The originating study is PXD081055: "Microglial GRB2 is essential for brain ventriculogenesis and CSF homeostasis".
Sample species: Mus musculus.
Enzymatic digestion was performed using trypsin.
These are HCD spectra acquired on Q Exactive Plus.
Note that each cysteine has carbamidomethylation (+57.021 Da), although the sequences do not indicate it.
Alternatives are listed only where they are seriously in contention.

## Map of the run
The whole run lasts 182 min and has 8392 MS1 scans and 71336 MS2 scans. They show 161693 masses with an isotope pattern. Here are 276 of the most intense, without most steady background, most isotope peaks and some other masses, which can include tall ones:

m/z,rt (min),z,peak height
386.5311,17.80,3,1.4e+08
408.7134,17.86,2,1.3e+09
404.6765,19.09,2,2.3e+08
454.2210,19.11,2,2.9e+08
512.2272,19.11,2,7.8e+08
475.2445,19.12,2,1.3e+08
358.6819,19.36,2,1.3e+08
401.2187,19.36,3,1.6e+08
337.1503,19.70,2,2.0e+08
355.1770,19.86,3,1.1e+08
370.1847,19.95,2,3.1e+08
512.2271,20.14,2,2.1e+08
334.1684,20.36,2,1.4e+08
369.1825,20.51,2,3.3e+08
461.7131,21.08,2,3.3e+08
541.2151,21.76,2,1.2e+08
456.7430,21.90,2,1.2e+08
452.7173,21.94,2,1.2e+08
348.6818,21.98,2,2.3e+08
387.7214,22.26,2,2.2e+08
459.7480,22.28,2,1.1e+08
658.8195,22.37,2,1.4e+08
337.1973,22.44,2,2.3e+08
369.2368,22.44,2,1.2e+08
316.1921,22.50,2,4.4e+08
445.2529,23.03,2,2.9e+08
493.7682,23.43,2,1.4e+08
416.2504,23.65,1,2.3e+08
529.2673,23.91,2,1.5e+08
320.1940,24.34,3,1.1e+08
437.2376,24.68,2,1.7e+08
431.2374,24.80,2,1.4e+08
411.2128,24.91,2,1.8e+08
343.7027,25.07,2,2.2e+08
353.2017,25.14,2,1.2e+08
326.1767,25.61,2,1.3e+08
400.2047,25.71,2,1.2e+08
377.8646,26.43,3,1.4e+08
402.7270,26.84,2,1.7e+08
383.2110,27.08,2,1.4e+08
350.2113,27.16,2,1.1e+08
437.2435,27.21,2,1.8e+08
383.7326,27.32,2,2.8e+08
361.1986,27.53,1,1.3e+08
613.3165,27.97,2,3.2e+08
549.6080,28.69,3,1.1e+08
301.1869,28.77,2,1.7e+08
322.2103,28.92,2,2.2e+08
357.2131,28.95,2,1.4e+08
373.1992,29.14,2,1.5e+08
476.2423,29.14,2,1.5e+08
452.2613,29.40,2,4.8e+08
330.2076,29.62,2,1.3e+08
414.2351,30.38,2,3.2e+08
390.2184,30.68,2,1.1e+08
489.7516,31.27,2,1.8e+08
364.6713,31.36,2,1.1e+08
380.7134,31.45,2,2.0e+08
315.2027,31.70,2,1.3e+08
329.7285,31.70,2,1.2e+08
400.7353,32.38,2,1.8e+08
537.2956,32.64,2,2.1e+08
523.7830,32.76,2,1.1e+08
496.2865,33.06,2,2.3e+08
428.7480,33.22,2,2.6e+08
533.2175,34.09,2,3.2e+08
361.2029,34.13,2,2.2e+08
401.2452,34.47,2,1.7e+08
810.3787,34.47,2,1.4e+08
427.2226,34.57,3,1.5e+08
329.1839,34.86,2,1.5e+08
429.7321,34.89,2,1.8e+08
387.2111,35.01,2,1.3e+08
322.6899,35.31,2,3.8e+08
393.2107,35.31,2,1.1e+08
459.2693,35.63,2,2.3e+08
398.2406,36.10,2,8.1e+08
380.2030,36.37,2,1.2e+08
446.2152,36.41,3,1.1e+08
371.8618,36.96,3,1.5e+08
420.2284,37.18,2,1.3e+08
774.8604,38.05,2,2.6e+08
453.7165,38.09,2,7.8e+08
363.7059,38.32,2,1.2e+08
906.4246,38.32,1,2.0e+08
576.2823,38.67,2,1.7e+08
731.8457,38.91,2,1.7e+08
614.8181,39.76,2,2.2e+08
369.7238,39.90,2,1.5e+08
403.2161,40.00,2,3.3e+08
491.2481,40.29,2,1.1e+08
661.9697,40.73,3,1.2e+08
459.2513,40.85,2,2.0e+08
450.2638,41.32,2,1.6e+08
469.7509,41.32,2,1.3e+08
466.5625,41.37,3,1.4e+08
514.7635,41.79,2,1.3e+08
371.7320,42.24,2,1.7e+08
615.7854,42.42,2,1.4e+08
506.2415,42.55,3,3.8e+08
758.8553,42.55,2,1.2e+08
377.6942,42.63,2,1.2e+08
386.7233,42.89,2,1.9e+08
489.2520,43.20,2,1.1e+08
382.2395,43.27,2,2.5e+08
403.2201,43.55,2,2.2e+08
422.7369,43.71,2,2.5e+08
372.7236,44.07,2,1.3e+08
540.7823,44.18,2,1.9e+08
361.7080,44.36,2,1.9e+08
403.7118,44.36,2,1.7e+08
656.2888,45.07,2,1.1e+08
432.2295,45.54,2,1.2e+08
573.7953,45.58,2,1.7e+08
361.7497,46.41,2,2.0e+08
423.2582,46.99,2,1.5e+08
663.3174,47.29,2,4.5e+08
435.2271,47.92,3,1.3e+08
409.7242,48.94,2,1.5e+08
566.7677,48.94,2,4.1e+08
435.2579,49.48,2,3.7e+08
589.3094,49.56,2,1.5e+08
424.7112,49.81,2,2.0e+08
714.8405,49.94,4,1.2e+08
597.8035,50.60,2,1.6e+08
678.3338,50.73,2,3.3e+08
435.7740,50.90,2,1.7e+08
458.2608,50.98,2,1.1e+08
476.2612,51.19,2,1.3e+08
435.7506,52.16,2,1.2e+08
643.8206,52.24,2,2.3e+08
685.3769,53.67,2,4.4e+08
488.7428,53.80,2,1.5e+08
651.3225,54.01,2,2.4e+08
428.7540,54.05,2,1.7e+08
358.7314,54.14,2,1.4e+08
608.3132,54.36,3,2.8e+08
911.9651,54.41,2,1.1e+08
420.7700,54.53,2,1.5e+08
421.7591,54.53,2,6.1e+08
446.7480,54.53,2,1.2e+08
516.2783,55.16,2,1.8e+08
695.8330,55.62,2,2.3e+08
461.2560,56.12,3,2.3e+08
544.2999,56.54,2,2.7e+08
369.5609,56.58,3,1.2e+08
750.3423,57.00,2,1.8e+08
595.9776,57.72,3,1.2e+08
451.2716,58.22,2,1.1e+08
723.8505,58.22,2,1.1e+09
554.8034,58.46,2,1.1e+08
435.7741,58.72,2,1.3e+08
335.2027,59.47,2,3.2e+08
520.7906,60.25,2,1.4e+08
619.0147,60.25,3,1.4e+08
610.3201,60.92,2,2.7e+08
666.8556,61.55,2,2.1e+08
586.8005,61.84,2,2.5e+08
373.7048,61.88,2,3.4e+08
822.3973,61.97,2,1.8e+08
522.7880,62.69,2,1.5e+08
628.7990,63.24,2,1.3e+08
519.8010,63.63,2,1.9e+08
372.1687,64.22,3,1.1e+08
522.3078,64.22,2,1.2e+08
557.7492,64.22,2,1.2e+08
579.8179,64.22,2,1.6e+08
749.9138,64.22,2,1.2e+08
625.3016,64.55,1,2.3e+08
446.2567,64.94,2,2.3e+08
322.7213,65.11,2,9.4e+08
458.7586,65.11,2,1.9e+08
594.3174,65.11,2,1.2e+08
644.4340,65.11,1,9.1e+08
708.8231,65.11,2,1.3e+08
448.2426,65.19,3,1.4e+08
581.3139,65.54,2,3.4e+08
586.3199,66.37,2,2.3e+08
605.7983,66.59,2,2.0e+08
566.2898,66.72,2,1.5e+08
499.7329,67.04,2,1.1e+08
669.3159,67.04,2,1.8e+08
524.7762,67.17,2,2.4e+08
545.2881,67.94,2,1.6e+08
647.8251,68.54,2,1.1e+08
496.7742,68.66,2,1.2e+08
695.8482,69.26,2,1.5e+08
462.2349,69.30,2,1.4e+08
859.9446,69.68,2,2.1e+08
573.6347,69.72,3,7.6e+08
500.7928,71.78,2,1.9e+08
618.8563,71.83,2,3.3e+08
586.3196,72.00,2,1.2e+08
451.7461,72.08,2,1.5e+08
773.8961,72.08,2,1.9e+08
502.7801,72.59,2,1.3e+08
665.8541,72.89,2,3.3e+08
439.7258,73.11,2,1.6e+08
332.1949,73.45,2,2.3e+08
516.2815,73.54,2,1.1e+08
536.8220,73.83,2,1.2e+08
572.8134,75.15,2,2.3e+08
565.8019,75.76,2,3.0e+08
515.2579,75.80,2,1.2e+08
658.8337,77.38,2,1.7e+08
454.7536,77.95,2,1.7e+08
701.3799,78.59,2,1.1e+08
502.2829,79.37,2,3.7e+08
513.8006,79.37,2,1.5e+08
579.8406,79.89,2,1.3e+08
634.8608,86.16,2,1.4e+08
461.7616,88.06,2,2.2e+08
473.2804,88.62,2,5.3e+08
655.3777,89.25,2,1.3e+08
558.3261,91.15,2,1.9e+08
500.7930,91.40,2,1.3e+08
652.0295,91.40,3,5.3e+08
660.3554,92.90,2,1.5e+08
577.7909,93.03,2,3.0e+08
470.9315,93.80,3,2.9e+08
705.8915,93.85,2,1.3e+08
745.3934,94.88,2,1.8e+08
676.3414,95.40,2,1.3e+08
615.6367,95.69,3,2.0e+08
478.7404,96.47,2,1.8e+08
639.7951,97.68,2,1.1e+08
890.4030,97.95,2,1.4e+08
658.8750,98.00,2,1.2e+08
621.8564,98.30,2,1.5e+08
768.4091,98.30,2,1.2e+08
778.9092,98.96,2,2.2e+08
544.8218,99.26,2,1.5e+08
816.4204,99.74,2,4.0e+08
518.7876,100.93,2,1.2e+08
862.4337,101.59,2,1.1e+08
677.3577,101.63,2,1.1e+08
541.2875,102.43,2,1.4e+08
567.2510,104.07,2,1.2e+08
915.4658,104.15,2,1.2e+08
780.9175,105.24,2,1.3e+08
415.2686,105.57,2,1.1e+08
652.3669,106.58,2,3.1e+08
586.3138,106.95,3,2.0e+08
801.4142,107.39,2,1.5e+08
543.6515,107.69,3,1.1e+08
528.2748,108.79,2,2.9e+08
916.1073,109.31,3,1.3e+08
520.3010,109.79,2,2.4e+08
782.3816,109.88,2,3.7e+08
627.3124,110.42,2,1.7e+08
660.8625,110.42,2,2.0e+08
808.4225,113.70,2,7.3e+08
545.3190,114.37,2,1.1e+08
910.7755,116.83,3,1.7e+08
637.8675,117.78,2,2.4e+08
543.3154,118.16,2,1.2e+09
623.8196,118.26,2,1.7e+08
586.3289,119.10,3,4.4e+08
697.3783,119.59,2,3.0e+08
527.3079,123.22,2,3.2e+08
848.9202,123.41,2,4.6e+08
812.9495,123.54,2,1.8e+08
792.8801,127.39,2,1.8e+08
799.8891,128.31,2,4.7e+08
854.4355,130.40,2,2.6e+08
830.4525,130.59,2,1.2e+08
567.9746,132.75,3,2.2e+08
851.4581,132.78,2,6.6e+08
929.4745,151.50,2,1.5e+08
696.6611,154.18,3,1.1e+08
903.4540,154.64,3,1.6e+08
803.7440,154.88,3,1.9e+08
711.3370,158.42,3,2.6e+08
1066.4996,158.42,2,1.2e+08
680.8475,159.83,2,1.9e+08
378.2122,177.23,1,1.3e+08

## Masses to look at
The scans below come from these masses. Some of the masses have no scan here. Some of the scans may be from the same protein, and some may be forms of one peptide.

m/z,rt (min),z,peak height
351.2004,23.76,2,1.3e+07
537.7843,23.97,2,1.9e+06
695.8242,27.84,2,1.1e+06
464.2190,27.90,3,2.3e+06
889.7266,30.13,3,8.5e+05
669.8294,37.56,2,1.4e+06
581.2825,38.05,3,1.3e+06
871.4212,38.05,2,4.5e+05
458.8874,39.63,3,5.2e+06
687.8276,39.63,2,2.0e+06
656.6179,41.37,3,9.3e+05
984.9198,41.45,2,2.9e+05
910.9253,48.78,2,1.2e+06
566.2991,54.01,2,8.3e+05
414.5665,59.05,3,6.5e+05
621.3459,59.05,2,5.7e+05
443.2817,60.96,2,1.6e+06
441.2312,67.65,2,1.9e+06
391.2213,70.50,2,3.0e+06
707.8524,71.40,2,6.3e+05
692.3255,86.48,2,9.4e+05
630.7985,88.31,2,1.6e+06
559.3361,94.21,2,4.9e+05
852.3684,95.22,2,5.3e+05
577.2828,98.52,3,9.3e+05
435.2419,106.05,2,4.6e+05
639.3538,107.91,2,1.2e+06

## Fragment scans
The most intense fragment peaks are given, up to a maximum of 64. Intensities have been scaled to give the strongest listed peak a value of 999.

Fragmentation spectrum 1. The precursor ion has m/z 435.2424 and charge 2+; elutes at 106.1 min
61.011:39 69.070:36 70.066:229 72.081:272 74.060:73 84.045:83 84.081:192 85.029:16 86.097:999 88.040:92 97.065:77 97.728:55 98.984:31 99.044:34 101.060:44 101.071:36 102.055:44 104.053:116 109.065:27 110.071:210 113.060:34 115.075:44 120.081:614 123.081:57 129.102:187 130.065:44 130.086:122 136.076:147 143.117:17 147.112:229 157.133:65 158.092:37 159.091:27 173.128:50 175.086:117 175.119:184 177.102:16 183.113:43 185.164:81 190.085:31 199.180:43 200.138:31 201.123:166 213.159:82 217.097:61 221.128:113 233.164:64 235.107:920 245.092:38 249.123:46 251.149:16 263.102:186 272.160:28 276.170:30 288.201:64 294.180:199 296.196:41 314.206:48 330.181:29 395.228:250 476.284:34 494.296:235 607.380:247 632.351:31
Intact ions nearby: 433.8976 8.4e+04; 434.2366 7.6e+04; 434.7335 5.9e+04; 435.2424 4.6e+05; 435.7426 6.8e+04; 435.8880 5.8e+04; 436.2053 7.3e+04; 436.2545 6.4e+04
Call: DFLVTFK
Conf.: 0.99
Protein: Receptor-type tyrosine-protein phosphatase epsilon (Ptpre, P49446)
Ions assigned:
V immonium: 72.081
T immonium: 74.060
K-NH3 immonium: 84.081
L/I immonium: 86.097
a1: 88.040
F immonium: 120.081
y1-H2O: 129.102
y1-NH3: 130.086
y1: 147.112
internal-VT-CO: 173.128
internal-VT-H2O: 183.113
internal-LV-CO: 185.164
internal-VT: 201.123
internal-LV: 213.159
internal-TF-CO: 221.128
a2: 235.107
b2-H2O: 245.092
internal-TF: 249.123
b2: 263.102
y2-H2O: 276.170
y2: 294.180
internal-LVT-H2O: 296.196
internal-LVT: 314.206
y3: 395.228
y4-H2O: 476.284
y4: 494.296
y5: 607.380

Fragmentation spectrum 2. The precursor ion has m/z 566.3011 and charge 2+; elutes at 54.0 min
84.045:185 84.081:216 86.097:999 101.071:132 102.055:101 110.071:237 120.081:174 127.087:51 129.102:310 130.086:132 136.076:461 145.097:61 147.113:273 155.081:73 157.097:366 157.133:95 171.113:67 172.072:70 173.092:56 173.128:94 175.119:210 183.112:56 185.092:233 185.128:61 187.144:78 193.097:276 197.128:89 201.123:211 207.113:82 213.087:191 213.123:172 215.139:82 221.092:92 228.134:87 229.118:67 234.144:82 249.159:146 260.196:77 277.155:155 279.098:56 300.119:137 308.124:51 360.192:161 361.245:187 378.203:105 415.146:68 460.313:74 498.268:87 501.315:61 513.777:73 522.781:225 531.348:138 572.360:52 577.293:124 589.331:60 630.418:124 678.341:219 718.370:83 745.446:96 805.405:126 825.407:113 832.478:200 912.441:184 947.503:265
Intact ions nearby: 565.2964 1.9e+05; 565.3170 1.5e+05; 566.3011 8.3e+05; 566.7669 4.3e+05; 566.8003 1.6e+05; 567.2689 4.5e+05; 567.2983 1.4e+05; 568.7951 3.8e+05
Call: SPDSDVAVTLK
Conf.: 0.99
Protein: Eukaryotic translation initiation factor 5B (Eif5b, Q05D44)
Ions assigned:
K-NH3 immonium: 84.081
L/I immonium: 86.097
y1-H2O: 129.102
y1-NH3: 130.086
y1: 147.113
a2: 157.097
b2: 185.092
y2: 260.196
b3: 300.119
y3: 361.245
internal-PDSD: 415.146
y4: 460.313
y10-H2O 2+: 513.777
y10 2+: 522.781
y5: 531.348
y6: 630.418
y7: 745.446
y8: 832.478
y9: 947.503
Likely interfering peptide: GYSFTTTAER [z=2] - y1 175.119, b2 221.092, b3 308.124, y5 577.293, y6 678.341, y7 825.407, y8 912.441

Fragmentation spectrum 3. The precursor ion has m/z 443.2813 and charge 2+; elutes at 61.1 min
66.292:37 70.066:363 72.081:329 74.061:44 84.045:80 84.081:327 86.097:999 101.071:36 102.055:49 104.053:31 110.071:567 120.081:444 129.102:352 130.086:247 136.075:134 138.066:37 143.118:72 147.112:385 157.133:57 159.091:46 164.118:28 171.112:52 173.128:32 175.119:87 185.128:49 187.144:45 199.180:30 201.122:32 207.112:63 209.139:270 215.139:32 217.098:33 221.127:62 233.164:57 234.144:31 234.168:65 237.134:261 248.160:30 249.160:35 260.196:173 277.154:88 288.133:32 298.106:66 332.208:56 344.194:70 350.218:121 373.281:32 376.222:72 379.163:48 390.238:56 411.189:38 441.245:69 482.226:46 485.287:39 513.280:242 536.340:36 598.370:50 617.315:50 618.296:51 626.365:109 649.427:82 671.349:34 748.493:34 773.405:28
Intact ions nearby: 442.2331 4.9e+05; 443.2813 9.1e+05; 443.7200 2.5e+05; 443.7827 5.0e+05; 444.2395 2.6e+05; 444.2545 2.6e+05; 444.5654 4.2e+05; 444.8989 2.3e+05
Call: HVIYILK
Conf.: 0.99
Protein: Alpha-tubulin N-acetyltransferase 1 (Atat1, Q8K341)
Ions assigned:
V immonium: 72.081
K-NH3 immonium: 84.081
L/I immonium: 86.097
H immonium: 110.071
y1-H2O: 129.102
y1-NH3: 130.086
Y immonium: 136.075
y1: 147.112
a2: 209.139
b2: 237.134
internal-IY-CO: 249.160
y2: 260.196
internal-IY: 277.154
b3-H2O: 332.208
b3: 350.218
y3: 373.281
internal-VIY: 376.222
internal-IYI: 390.238
a4: 485.287
b4: 513.280
y4: 536.340
a5: 598.370
b5: 626.365
y5: 649.427
y6: 748.493

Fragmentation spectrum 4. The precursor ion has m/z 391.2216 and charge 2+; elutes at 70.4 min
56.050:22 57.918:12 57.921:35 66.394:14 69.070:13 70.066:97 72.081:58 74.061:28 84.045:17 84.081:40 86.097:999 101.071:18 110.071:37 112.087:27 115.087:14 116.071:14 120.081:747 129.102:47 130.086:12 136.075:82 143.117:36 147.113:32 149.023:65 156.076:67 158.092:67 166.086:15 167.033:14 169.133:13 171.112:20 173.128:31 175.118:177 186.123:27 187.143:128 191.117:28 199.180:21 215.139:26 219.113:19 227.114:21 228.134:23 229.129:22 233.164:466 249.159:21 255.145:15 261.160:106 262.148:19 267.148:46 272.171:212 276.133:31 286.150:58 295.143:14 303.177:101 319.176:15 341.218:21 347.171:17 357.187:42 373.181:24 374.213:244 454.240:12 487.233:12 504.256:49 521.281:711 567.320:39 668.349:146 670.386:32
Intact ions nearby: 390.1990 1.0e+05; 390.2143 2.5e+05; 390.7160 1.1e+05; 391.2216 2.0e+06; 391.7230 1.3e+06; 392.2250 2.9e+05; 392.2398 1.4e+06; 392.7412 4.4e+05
Call: LFFAGAR
Conf.: 0.99
Protein: Large neutral amino acids transporter small subunit 2 (Slc7a8, Q9QXW9)
Ions assigned:
L/I immonium: 86.097
R-NH3 immonium: 112.087
F immonium: 120.081
y1-NH3: 158.092
y1: 175.118
internal-FA-CO: 191.117
internal-FA: 219.113
y2-NH3: 229.129
a2: 233.164
b2: 261.160
internal-FF-CO: 267.148
internal-FAG: 276.133
y3-NH3: 286.150
internal-FF: 295.143
y3: 303.177
internal-FAGA: 347.171
y4-NH3: 357.187
y4: 374.213
y5-NH3: 504.256
y5: 521.281
y6: 668.349

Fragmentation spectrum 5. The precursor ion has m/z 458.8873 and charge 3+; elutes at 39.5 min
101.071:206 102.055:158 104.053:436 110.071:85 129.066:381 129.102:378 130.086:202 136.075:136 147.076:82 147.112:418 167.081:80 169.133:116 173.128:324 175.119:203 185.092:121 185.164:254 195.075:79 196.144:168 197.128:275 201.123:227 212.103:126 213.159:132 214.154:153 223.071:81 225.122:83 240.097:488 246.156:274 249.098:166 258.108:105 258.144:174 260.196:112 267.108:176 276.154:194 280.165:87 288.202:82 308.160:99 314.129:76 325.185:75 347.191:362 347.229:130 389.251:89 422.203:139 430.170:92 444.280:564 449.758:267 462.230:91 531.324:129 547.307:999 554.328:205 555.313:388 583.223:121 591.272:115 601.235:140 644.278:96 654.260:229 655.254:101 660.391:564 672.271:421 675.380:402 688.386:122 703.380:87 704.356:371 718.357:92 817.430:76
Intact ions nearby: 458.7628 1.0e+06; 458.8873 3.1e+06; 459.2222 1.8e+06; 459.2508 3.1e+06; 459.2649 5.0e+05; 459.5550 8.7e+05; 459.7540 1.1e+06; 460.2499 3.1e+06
Call: EHYGNAMQPSIK
Conf.: 0.99
Protein: Phytanoyl-CoA hydroxylase-interacting protein-like (Phyhipl, Q8BGT8)
Ions assigned:
Q immonium: 101.071
a1: 102.055
M immonium: 104.053
H immonium: 110.071
y1-H2O: 129.102
y1-NH3: 130.086
Y immonium: 136.075
y1: 147.112
b2-H2O: 249.098
y2: 260.196
b2: 267.108
y3: 347.229
b3: 430.170
y4: 444.280
y5-H2O: 554.328
y5-NH3: 555.313
b5-H2O: 583.223
b5: 601.235
a6: 644.278
b6-H2O: 654.260
b6: 672.271
y6: 703.380

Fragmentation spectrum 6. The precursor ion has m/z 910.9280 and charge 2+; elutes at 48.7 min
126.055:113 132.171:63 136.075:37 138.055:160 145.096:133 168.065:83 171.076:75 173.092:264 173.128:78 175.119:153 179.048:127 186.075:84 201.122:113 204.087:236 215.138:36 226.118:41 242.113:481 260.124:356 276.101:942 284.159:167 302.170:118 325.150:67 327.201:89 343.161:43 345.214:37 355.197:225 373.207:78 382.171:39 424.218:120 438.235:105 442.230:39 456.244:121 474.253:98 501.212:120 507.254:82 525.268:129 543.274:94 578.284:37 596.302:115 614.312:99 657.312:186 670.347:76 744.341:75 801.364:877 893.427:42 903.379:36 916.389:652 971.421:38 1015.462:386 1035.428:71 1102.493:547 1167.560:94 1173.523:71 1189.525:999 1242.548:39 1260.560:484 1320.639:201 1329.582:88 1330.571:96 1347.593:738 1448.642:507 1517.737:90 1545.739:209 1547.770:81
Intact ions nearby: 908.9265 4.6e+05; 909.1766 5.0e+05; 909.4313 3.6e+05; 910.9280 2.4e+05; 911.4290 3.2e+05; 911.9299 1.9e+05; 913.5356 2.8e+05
Call: TASLTSASSVDGSRPQPC
Conf.: 0.99
Protein: Protein NDRG4 (Ndrg4, Q8BTG7)
Ions assigned:
a2: 145.096
b2: 173.092
internal-SL-CO: 173.128
y1: 179.048
internal-SL: 201.122
internal-LT: 215.138
internal-PQ: 226.118
b3-H2O: 242.113
b3: 260.124
y2: 276.101
internal-SLT-H2O: 284.159
internal-SLT: 302.170
a4: 345.214
b4-H2O: 355.197
b4: 373.207
b5-H2O: 456.244
b5: 474.253
y4: 501.212
b6-H2O: 543.274
b7-H2O: 614.312
y5: 657.312
y6: 744.341
y7: 801.364
y8: 916.389
y9: 1015.462
y10: 1102.493
y11: 1189.525
y12-H2O: 1242.548
y12: 1260.560
b14: 1320.639
y13-H2O: 1329.582
y13-NH3: 1330.571
y13: 1347.593
y14: 1448.642
b16: 1545.739

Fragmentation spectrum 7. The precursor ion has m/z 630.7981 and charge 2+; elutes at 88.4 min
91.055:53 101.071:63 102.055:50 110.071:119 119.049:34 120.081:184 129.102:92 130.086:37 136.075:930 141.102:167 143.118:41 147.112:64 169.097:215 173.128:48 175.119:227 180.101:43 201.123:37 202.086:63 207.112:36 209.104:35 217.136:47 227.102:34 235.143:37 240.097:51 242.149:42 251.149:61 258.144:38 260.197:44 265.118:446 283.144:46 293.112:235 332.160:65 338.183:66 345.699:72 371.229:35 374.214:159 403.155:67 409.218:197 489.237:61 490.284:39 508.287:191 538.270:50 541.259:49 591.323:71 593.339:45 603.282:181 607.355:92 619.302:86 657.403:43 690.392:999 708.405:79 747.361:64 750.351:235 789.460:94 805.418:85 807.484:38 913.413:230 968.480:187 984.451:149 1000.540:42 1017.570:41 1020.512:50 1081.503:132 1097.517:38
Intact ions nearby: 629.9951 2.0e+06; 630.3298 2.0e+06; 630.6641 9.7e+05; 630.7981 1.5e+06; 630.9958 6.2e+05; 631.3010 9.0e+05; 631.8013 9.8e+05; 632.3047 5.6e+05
Call: YEYDPSFAIR
Conf.: 0.99
Protein: 5'-nucleotidase domain-containing protein 3 (Nt5dc3, Q3UHB1)
Ions assigned:
E immonium: 102.055
F immonium: 120.081
Y immonium: 136.075
y1: 175.119
a2: 265.118
b2: 293.112
internal-PSF: 332.160
y6 2+: 345.699
y5: 593.339
y6: 690.392
y7: 805.418
y8: 968.480
y9: 1097.517

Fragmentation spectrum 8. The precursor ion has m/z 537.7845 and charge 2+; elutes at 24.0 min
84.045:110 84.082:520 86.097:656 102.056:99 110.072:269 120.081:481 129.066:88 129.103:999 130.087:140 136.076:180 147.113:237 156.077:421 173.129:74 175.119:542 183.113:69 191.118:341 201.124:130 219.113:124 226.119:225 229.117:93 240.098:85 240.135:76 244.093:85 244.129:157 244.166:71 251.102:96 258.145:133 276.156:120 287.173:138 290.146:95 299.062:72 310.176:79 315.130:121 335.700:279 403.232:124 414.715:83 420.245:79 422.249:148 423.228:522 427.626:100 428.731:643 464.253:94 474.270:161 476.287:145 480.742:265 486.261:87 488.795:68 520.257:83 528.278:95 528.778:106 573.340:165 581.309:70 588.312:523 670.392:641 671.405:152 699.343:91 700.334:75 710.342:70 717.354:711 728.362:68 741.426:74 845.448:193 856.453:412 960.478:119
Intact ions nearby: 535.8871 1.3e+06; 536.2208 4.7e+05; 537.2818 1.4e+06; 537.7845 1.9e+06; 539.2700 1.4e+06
Call: LDKENALDR as its M+1 isotope
Conf.: 0.90
Next best: FAPTRPEEK [0.05]
Ions assigned, assuming the first:
E-H2O immonium: 84.045
K-NH3 immonium: 84.082
L/I immonium: 86.097
E immonium: 102.056
y1: 175.119
a2: 201.124
b2: 229.117
y2: 290.146
internal-ENA: 315.130
y3: 403.232
y7-NH3 2+: 414.715
y7 2+: 423.228
y4: 474.270
y8 2+: 480.742
b4: 486.261
prec-H2O 2+: 528.278
prec-NH3 2+: 528.778
y5: 588.312
y6-H2O: 699.343
y6-NH3: 700.334
y6: 717.354
y7: 845.448
y8: 960.478

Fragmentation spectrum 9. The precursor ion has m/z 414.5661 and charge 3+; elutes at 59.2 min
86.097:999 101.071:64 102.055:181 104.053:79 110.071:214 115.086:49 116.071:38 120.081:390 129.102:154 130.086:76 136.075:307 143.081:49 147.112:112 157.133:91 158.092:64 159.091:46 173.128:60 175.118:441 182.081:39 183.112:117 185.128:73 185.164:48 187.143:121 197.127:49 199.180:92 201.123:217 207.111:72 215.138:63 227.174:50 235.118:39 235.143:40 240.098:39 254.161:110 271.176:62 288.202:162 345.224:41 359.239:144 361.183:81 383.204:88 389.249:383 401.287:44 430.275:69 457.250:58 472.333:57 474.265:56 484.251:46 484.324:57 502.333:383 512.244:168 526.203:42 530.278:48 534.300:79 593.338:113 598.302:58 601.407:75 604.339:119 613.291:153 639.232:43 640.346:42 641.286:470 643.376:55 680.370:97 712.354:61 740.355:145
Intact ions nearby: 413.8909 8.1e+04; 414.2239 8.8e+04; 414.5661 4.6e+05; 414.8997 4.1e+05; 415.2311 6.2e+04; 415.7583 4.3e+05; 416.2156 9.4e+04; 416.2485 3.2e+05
Call: RPEEEVLTLR
Conf.: 0.99
Protein: Eukaryotic translation initiation factor 5B (Eif5b, Q05D44)
Ions assigned:
L/I immonium: 86.097
E immonium: 102.055
y1-NH3: 158.092
y1: 175.118
internal-LT-CO: 187.143
internal-LT-H2O: 197.127
internal-LT: 215.138
b2: 254.161
y2-NH3: 271.176
y2: 288.202
b3: 383.204
y3: 389.249
a4: 484.251
y4-H2O: 484.324
y4: 502.333
b4: 512.244
y5: 601.407
a5: 613.291
b5: 641.286
b6: 740.355

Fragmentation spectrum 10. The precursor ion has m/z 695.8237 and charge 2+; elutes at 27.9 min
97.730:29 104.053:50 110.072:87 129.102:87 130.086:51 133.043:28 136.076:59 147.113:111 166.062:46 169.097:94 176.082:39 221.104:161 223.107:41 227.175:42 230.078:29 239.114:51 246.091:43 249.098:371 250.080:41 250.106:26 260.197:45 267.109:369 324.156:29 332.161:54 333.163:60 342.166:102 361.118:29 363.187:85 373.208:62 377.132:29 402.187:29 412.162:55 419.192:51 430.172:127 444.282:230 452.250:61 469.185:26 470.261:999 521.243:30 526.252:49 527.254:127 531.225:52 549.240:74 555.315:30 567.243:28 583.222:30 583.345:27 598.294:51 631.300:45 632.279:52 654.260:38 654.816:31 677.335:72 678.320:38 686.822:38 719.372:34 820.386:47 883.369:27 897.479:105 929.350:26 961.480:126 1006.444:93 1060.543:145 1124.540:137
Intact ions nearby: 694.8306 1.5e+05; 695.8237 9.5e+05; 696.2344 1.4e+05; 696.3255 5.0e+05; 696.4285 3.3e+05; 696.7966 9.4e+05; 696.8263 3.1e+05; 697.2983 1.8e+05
Compared with scan 5, the neutral mass is about 15.99 Da heavier. The peaks in common include that scan's b2, b3, y1, y2 and y4. Shifted by that mass: scan 5's y6 to 719.372.
Call: EHYGNAM(ox)QPSIK
Conf.: 0.99
Protein: Phytanoyl-CoA hydroxylase-interacting protein-like (Phyhipl, Q8BGT8)
Ions assigned:
M immonium: 104.053
H immonium: 110.072
y1-H2O: 129.102
y1-NH3: 130.086
Y immonium: 136.076
y1: 147.113
a2: 239.114
b2-H2O: 249.098
y2: 260.197
b2: 267.109
b3-H2O: 412.162
b3: 430.172
y4: 444.282
b4-H2O: 469.185
y5-NH3: 555.315
b5-H2O: 583.222
y11 2+: 631.300
b6-H2O: 654.260
prec-H2O 2+: 686.822
y6: 719.372
b8-CH4SO: 883.369
y9-CH4SO: 897.479
b8-H2O: 929.350
y9: 961.480
y10-CH4SO: 1060.543
y10: 1124.540

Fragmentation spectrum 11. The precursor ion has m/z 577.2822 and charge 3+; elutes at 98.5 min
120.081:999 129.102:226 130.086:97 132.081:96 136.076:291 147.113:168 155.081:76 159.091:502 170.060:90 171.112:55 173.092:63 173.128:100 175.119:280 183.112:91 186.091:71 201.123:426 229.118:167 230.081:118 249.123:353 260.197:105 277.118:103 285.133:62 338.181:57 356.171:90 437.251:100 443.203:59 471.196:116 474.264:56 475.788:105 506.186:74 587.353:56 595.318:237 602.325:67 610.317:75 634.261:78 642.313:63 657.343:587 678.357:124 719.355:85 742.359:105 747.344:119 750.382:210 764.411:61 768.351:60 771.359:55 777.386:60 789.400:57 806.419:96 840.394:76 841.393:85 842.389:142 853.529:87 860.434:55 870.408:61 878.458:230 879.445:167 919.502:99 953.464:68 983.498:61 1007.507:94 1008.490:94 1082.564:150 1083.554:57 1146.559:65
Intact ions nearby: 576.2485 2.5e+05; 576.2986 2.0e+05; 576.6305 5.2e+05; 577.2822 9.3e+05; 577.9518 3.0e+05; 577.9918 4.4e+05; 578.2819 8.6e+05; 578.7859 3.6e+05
Call: IDAFHYIQM(ox)GTVYR
Conf.: 0.99
Protein: 5'-nucleotidase domain-containing protein 3 (Nt5dc3, Q3UHB1)
Ions assigned:
F immonium: 120.081
Y immonium: 136.076
y1: 175.119
a2: 201.123
b2: 229.118
y2: 338.181
internal-AFH: 356.171
y3: 437.251
internal-DAFH: 471.196
y5: 595.318
y10-CH4SO 2+: 610.317
y10 2+: 642.313
y6-CH4SO: 678.357
a6: 719.355
y6: 742.359
b6: 747.344
y7-CH4SO: 806.419
b7: 860.434
y7: 870.408
y8-CH4SO: 919.502
y8: 983.498
y9-CH4SO: 1082.564
y9: 1146.559

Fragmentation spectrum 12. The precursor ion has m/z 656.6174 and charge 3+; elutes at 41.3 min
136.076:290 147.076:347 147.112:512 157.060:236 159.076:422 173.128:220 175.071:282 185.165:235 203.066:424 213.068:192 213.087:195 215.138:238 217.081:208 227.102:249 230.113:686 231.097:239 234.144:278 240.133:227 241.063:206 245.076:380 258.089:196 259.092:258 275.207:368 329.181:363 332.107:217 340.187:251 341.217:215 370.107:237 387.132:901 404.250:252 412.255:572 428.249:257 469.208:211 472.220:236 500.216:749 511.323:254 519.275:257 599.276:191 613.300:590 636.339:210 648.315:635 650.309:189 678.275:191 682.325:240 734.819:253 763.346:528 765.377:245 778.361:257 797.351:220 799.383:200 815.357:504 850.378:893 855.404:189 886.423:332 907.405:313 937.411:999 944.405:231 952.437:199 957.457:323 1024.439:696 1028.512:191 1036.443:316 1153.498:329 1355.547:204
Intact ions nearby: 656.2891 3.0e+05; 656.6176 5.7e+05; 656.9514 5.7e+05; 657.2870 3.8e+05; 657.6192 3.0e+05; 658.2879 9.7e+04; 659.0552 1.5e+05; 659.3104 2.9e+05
Call: CPEILSDESSSDEDEKK
Conf.: 0.98
Protein: Protein DEK (Dek, Q7TNV0)
Ions assigned:
internal-SS-CO: 147.076
y1: 147.112
internal-SS-H2O: 157.060
internal-SS: 175.071
internal-SD: 203.066
internal-ES: 217.081
internal-PE: 227.102
internal-DE: 245.076
b2: 258.089
y2: 275.207
internal-SDE: 332.107
internal-PEI: 340.187
b3: 387.132
y3: 404.250
y8 2+: 469.208
a4: 472.220
b4: 500.216
y4: 519.275
b5: 613.300
y5: 648.315
y12 2+: 678.275
b6-H2O: 682.325
y13 2+: 734.819
y6: 763.346
b7-H2O: 797.351
b7: 815.357
y7: 850.378
y8: 937.411
b8: 944.405
y9: 1024.439
y12: 1355.547

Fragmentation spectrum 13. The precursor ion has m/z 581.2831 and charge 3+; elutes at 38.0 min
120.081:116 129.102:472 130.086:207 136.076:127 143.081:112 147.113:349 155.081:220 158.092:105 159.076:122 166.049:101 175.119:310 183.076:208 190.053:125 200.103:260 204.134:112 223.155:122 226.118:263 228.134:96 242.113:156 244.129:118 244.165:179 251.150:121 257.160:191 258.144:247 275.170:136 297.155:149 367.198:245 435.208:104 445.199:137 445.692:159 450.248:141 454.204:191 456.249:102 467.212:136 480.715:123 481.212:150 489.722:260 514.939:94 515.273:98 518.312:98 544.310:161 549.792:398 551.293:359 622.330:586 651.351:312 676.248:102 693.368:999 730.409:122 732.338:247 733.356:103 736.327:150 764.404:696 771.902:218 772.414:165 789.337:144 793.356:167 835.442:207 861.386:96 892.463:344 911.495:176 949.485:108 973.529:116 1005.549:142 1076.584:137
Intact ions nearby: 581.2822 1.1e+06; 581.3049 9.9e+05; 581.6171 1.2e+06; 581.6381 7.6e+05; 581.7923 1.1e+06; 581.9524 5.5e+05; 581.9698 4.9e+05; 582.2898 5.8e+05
Call: TGSQHGPQNAAAATFQR
Conf.: 0.99
Protein: Catenin delta-2 (Ctnnd2, O35927)
Ions assigned:
F immonium: 120.081
y1-NH3: 158.092
b2: 159.076
y1: 175.119
internal-AAT-H2O: 226.118
internal-AAT: 244.129
b9-H2O 2+: 445.199
b9-NH3 2+: 445.692
y3: 450.248
b9 2+: 454.204
b10-H2O 2+: 480.715
b10-NH3 2+: 481.212
b10 2+: 489.722
y4: 551.293
y5: 622.330
y6: 693.368
y7: 764.404
b8: 793.356
y8: 835.442
y9: 949.485
Likely interfering peptide: AQPGSPQALGGPHGPATAK [z=3] - y1 147.113, b2 200.103, b3 297.155, y6 544.310, y10 892.463, y11 1005.549, y12 1076.584

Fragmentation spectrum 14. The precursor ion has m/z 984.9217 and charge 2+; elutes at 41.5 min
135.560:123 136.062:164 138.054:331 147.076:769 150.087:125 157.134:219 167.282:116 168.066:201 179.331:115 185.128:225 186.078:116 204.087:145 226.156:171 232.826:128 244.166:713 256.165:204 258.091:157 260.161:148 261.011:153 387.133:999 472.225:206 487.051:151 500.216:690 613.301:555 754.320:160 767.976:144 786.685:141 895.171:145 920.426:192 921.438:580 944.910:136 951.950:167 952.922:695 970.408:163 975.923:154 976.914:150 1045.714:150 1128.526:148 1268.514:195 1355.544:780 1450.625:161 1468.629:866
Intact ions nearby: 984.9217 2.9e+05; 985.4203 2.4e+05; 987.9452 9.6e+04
Call: CPEILSDESSSDEDEKK as its M+1 isotope
Conf.: 0.90
Protein: Protein DEK (Dek, Q7TNV0)
Ions assigned:
b2: 258.091
b3: 387.133
a4: 472.225
b4: 500.216
b5: 613.301
y11: 1268.514
y12: 1355.544
y13-H2O: 1450.625
y13: 1468.629

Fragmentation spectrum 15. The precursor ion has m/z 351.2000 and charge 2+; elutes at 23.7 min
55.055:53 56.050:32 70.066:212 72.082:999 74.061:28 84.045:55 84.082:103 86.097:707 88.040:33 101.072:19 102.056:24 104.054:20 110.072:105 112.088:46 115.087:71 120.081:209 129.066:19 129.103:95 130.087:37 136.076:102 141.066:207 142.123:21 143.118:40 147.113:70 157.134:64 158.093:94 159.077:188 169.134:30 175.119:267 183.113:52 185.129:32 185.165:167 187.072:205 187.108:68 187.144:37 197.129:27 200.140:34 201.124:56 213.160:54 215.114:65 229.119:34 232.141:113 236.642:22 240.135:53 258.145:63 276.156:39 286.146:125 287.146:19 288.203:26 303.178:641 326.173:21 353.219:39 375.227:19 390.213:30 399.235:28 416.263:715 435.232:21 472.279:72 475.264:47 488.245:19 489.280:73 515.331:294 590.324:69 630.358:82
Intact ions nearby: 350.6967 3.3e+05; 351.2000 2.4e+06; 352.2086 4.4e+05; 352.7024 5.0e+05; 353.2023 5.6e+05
Call: ADVIAGR
Conf.: 0.99
Protein: Phytanoyl-CoA hydroxylase-interacting protein-like (Phyhipl, Q8BGT8)
Ions assigned:
V immonium: 72.082
L/I immonium: 86.097
D immonium: 88.040
internal-AG-CO: 101.072
R-NH3 immonium: 112.088
internal-AG: 129.066
internal-IA-CO: 157.134
y1-NH3: 158.093
a2: 159.077
y1: 175.119
internal-IA: 185.129
internal-VI-CO: 185.165
b2: 187.072
internal-VI: 213.160
y2-NH3: 215.114
y2: 232.141
a3: 258.145
y3: 303.178
y4-NH3: 399.235
y4: 416.263
y5: 515.331
y6: 630.358

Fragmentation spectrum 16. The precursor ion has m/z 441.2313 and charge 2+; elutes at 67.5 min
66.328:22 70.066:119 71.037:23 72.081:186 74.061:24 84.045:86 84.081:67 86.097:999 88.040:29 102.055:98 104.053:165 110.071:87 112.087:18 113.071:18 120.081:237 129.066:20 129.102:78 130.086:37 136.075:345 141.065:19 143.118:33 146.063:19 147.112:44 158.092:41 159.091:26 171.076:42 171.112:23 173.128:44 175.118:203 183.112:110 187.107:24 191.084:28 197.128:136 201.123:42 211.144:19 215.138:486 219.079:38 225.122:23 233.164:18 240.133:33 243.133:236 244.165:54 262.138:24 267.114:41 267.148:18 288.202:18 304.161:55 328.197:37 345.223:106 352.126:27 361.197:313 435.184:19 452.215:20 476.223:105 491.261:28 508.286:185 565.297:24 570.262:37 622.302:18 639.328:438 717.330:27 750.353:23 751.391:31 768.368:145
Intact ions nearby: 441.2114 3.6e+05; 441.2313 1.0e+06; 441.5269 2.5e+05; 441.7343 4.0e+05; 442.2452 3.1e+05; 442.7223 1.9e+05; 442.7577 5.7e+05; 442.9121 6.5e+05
Call: LEMYGIR
Conf.: 0.99
Protein: FERM, ARHGEF and pleckstrin domain-containing protein 1 (Farp1, F8VPU2) (or a close relative)
Ions assigned:
E-H2O immonium: 84.045
L/I immonium: 86.097
E immonium: 102.055
M immonium: 104.053
R-NH3 immonium: 112.087
Y immonium: 136.075
internal-GI-CO: 143.118
y1-NH3: 158.092
internal-GI: 171.112
y1: 175.118
a2: 215.138
b2-H2O: 225.122
b2: 243.133
y2: 288.202
y3-NH3: 328.197
y3: 345.223
y4-NH3: 491.261
y4: 508.286
y5-NH3: 622.302
y5: 639.328
y6-H2O: 750.353
y6: 768.368

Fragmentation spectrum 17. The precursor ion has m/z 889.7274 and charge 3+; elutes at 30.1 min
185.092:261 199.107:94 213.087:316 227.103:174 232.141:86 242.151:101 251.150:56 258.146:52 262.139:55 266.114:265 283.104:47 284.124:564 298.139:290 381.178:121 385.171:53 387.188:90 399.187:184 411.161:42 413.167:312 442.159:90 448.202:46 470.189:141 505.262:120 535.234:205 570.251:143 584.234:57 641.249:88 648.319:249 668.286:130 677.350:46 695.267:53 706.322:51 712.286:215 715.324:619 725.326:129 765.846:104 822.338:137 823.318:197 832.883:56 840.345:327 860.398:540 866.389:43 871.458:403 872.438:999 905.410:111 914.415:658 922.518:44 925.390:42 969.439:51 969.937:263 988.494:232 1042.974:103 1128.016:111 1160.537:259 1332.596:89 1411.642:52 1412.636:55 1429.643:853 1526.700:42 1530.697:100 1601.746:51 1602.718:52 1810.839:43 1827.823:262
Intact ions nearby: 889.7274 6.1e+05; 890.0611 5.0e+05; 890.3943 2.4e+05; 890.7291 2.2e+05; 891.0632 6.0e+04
Call: DPAEGNGAQPEATPGDGDKPEETQEK
Conf.: 0.99
Protein: Neutral alpha-glucosidase AB (Ganab, Q8BHN3)
Ions assigned:
a2: 185.092
internal-TP: 199.107
b2: 213.087
internal-PE: 227.103
y2-H2O: 258.146
b3-H2O: 266.114
b3: 284.124
internal-PAE: 298.139
a4: 385.171
y3-NH3: 387.188
internal-PEAT: 399.187
b4: 413.167
internal-PGDGD: 442.159
b5: 470.189
y4: 505.262
internal-PGDGDK: 570.251
b6: 584.234
b7: 641.249
b8-NH3: 695.267
y13-H2O 2+: 706.322
b8: 712.286
y13 2+: 715.324
y14 2+: 765.846
b9-H2O: 822.338
b9-NH3: 823.318
b9: 840.345
y7: 860.398
y17-H2O 2+: 905.410
y17 2+: 914.415
y18-H2O 2+: 969.439
y18-NH3 2+: 969.937
y8: 988.494
y22 2+: 1128.016
y10: 1160.537
y12: 1332.596
y13-H2O: 1411.642
y13-H2O isotope: 1412.636
y13: 1429.643
y14: 1530.697
y15: 1601.746
y17: 1827.823

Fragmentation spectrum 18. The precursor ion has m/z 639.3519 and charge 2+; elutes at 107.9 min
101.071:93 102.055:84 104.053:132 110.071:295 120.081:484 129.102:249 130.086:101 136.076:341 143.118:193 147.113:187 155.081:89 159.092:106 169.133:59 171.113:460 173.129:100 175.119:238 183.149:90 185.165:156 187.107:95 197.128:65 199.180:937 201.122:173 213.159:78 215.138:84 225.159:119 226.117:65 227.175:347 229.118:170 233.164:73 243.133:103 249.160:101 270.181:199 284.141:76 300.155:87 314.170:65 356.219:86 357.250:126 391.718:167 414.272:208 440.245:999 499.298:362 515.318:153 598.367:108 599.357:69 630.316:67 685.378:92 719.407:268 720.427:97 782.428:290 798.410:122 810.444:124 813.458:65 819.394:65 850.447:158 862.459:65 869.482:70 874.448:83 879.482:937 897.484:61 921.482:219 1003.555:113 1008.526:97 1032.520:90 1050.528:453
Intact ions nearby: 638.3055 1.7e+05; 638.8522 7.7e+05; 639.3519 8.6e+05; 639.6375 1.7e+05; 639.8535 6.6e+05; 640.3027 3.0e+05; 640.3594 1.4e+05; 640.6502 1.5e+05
Call: VAVEPPWPLNR
Conf.: 0.99
Protein: Alpha-tubulin N-acetyltransferase 1 (Atat1, Q8K341)
Ions assigned:
E immonium: 102.055
a2: 143.118
W immonium: 159.092
b2: 171.113
y1: 175.119
b3: 270.181
internal-AVE: 300.155
y6 2+: 391.718
y7 2+: 440.245
y4: 499.298
y5: 685.378
y6: 782.428
y7-NH3: 862.459
y7: 879.482
y8: 1008.526

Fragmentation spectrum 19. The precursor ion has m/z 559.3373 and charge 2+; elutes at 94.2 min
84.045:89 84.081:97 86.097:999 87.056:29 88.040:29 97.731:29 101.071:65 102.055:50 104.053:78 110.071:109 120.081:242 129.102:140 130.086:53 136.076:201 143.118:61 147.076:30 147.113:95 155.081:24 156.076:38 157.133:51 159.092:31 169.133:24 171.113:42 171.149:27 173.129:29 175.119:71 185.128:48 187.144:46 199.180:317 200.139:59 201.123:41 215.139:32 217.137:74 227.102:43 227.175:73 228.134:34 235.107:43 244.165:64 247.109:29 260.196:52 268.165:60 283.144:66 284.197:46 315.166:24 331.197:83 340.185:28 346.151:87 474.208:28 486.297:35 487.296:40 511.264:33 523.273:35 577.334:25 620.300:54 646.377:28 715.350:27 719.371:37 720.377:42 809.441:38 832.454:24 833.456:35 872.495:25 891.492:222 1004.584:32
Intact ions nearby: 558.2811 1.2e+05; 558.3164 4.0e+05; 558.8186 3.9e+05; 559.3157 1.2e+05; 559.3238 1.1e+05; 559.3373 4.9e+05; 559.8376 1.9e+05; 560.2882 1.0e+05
Call: IIGSGIFVSPK
Conf.: 0.99
Protein: Large neutral amino acids transporter small subunit 2 (Slc7a8, Q9QXW9)
Ions assigned:
K-NH3 immonium: 84.081
L/I immonium: 86.097
F immonium: 120.081
y1-H2O: 129.102
y1-NH3: 130.086
internal-IG-CO: 143.118
y1: 147.113
internal-IG: 171.113
a2: 199.180
b2: 227.175
y2: 244.165
b3: 284.197
internal-IGSG: 315.166
y3: 331.197
y5: 577.334
y9: 891.492
y10: 1004.584

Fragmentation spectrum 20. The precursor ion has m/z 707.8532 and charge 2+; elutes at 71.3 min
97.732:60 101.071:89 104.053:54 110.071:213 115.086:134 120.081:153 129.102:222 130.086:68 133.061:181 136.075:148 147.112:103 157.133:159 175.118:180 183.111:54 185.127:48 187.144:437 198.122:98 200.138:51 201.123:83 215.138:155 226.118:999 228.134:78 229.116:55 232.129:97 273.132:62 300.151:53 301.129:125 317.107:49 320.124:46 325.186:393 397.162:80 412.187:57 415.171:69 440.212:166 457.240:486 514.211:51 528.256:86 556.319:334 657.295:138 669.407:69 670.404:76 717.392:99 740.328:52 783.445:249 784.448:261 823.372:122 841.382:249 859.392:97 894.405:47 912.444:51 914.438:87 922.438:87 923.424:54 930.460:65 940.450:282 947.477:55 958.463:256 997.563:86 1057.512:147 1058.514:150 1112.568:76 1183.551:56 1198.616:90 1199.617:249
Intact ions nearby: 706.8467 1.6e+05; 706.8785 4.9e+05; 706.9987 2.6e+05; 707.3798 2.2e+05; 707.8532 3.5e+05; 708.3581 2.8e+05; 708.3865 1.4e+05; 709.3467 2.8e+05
Call: HYNLETTVPQVN
Conf.: 0.99
Protein: Alpha-tubulin N-acetyltransferase 1 (Atat1, Q8K341)
Ions assigned:
Q immonium: 101.071
H immonium: 110.071
y1: 133.061
Y immonium: 136.075
y2: 232.129
a2: 273.132
b2: 301.129
internal-VPQ: 325.186
b3-H2O: 397.162
b3: 415.171
y4-NH3: 440.212
y4: 457.240
b4: 528.256
b5: 657.295
b6-H2O: 740.328
b7-H2O: 841.382
b7: 859.392
a8: 930.460
b8-H2O: 940.450
b8: 958.463

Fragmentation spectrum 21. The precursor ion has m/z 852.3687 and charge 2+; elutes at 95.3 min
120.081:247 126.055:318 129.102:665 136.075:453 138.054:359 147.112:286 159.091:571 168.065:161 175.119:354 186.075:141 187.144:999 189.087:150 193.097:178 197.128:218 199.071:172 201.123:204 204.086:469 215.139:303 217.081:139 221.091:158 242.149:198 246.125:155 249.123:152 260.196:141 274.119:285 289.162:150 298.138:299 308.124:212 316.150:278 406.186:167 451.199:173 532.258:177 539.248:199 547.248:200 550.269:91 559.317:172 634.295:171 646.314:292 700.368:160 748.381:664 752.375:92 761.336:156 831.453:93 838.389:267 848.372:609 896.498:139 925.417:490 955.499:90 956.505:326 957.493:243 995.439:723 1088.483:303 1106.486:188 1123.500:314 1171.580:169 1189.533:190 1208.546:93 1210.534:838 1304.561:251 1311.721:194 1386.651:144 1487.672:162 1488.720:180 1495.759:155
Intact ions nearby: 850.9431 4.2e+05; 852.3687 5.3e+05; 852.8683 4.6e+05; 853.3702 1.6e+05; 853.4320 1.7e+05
Call: GYSWSQFSDVEENR
Conf.: 0.99
Protein: Bcl-2-like protein 1 (Bcl2l1, Q64373)
Ions assigned:
F immonium: 120.081
Y immonium: 136.075
W immonium: 159.091
y1: 175.119
a2: 193.097
b2: 221.091
y2: 289.162
b3: 308.124
y4: 547.248
y5: 646.314
y6: 761.336
y7: 848.372
y8: 995.439
y9: 1123.500
y10: 1210.534

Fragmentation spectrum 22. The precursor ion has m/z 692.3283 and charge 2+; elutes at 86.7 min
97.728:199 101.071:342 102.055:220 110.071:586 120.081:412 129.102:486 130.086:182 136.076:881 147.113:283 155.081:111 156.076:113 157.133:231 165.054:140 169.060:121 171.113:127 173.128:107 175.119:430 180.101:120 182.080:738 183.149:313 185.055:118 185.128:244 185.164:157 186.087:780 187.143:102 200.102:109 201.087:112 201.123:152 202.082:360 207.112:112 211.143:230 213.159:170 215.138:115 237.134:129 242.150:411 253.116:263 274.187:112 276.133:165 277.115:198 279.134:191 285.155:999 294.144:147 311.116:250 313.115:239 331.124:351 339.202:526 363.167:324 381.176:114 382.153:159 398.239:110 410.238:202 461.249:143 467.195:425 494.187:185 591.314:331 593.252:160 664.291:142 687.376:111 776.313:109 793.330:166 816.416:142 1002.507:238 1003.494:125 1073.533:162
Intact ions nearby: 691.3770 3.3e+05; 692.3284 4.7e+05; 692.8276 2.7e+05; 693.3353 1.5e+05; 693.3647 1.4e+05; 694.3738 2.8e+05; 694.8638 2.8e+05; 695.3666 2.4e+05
Call: (ac)-MHAWEAPGSLSR
Conf.: 0.90
Protein: Rhomboid domain-containing protein 3 (Rhbdd3, Q8BP97)
Ions assigned:
E immonium: 102.055
H immonium: 110.071
y1: 175.119
b2: 311.116
b3: 382.153
y7: 687.376
y8: 816.416
y9: 1002.507
y10: 1073.533

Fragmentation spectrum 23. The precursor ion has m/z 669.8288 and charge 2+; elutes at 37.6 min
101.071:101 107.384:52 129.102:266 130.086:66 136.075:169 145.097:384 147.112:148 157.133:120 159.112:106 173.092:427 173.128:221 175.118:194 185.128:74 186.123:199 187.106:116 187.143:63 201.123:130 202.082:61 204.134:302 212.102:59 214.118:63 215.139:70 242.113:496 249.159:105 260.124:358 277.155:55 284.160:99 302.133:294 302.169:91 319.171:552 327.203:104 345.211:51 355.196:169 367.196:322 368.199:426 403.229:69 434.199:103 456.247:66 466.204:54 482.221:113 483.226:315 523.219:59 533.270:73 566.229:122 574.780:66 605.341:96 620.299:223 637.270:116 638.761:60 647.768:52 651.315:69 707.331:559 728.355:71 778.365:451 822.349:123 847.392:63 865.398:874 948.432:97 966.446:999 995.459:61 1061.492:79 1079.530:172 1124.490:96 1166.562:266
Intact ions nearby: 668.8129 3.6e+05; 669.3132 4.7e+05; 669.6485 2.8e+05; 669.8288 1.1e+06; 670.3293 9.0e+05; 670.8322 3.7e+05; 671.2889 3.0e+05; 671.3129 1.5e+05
Against scan 6, this peptide measures about 482.20 Da lighter. The peaks in common include scan 6's b2 and b3. Moved by the same mass: scan 6's y5 to 175.118 (y1 here), y7 to 319.171 (y3 here), y8 to 434.199 (y4 here), y9 to 533.270 (y5 here), y10 to 620.299 (y6 here).
Call: TASLTSASSVDGSR
Conf.: 0.99
Protein: Protein NDRG4 (Ndrg4, Q8BTG7)
Ions assigned:
a2: 145.097
internal-SV-CO: 159.112
b2: 173.092
internal-SL-CO: 173.128
y1: 175.118
internal-SV: 187.106
internal-LT-CO: 187.143
internal-SL: 201.123
internal-LT: 215.139
b3-H2O: 242.113
b3: 260.124
internal-SLT-H2O: 284.160
internal-SVD: 302.133
internal-SLT: 302.169
y3: 319.171
b4-H2O: 355.196
y4: 434.199
b5-H2O: 456.247
y5: 533.270
y12-H2O 2+: 574.780
y6: 620.299
y7: 707.331
y8: 778.365
y9-H2O: 847.392
y9: 865.398
y10-H2O: 948.432
y10: 966.446
y11: 1079.530
y12: 1166.562

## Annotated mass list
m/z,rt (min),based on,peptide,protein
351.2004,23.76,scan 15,ADVIAGR,Phyhipl
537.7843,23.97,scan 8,LDKENALDR as its M+1 isotope,-
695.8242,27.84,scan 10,EHYGNAM(ox)QPSIK,Phyhipl
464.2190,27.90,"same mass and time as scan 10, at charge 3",EHYGNAM(ox)QPSIK,Phyhipl
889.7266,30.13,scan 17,DPAEGNGAQPEATPGDGDKPEETQEK,Ganab
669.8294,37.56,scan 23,TASLTSASSVDGSR,Ndrg4
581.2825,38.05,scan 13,TGSQHGPQNAAAATFQR,Ctnnd2
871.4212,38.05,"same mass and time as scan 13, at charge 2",TGSQHGPQNAAAATFQR,Ctnnd2
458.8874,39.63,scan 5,EHYGNAMQPSIK,Phyhipl
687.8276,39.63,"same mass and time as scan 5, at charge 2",EHYGNAMQPSIK,Phyhipl
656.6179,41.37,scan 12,CPEILSDESSSDEDEKK,Dek
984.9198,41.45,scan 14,CPEILSDESSSDEDEKK as its M+1 isotope,Dek
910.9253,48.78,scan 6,TASLTSASSVDGSRPQPC,Ndrg4
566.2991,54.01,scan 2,SPDSDVAVTLK,Eif5b
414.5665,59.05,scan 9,RPEEEVLTLR,Eif5b
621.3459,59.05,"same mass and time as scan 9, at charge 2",RPEEEVLTLR,Eif5b
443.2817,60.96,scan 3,HVIYILK,Atat1
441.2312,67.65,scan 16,LEMYGIR,Farp1 (or a close relative)
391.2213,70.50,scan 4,LFFAGAR,Slc7a8
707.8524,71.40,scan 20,HYNLETTVPQVN,Atat1
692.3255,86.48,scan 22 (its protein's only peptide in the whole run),(ac)-MHAWEAPGSLSR,Rhbdd3 (rests on one peptide)
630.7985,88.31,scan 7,YEYDPSFAIR,Nt5dc3
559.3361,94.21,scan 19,IIGSGIFVSPK,Slc7a8
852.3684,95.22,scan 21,GYSWSQFSDVEENR,Bcl2l1
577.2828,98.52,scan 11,IDAFHYIQM(ox)GTVYR,Nt5dc3
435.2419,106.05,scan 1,DFLVTFK,Ptpre
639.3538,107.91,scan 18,VAVEPPWPLNR,Atat1

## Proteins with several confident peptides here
- Scans 2 and 9: 2 peptides of Eukaryotic translation initiation factor 5B (Eif5b, Q05D44). These scans cover residues 276-285 and 763-773 of its 1216 residues.
- Scans 3, 18 and 20: 3 peptides of Alpha-tubulin N-acetyltransferase 1 (Atat1, Q8K341). These scans cover residues 75-81, 170-181 and 245-255 of its 421 residues.
- Scans 4 and 19: 2 peptides of Large neutral amino acids transporter small subunit 2 (Slc7a8, Q9QXW9). These scans cover residues 52-62 and 339-345 of its 531 residues.
- Scans 5, 10 and 15: 2 peptides of Phytanoyl-CoA hydroxylase-interacting protein-like (Phyhipl, Q8BGT8). These scans cover residues 172-178 and 199-210 of its 375 residues.
- Scans 6 and 23: 2 peptides of Protein NDRG4 (Ndrg4, Q8BTG7). These scans cover residues 315-332 of its 352 residues.
- Scans 7 and 11: 2 peptides of 5'-nucleotidase domain-containing protein 3 (Nt5dc3, Q3UHB1). These scans cover residues 137-146 and 160-173 of its 546 residues.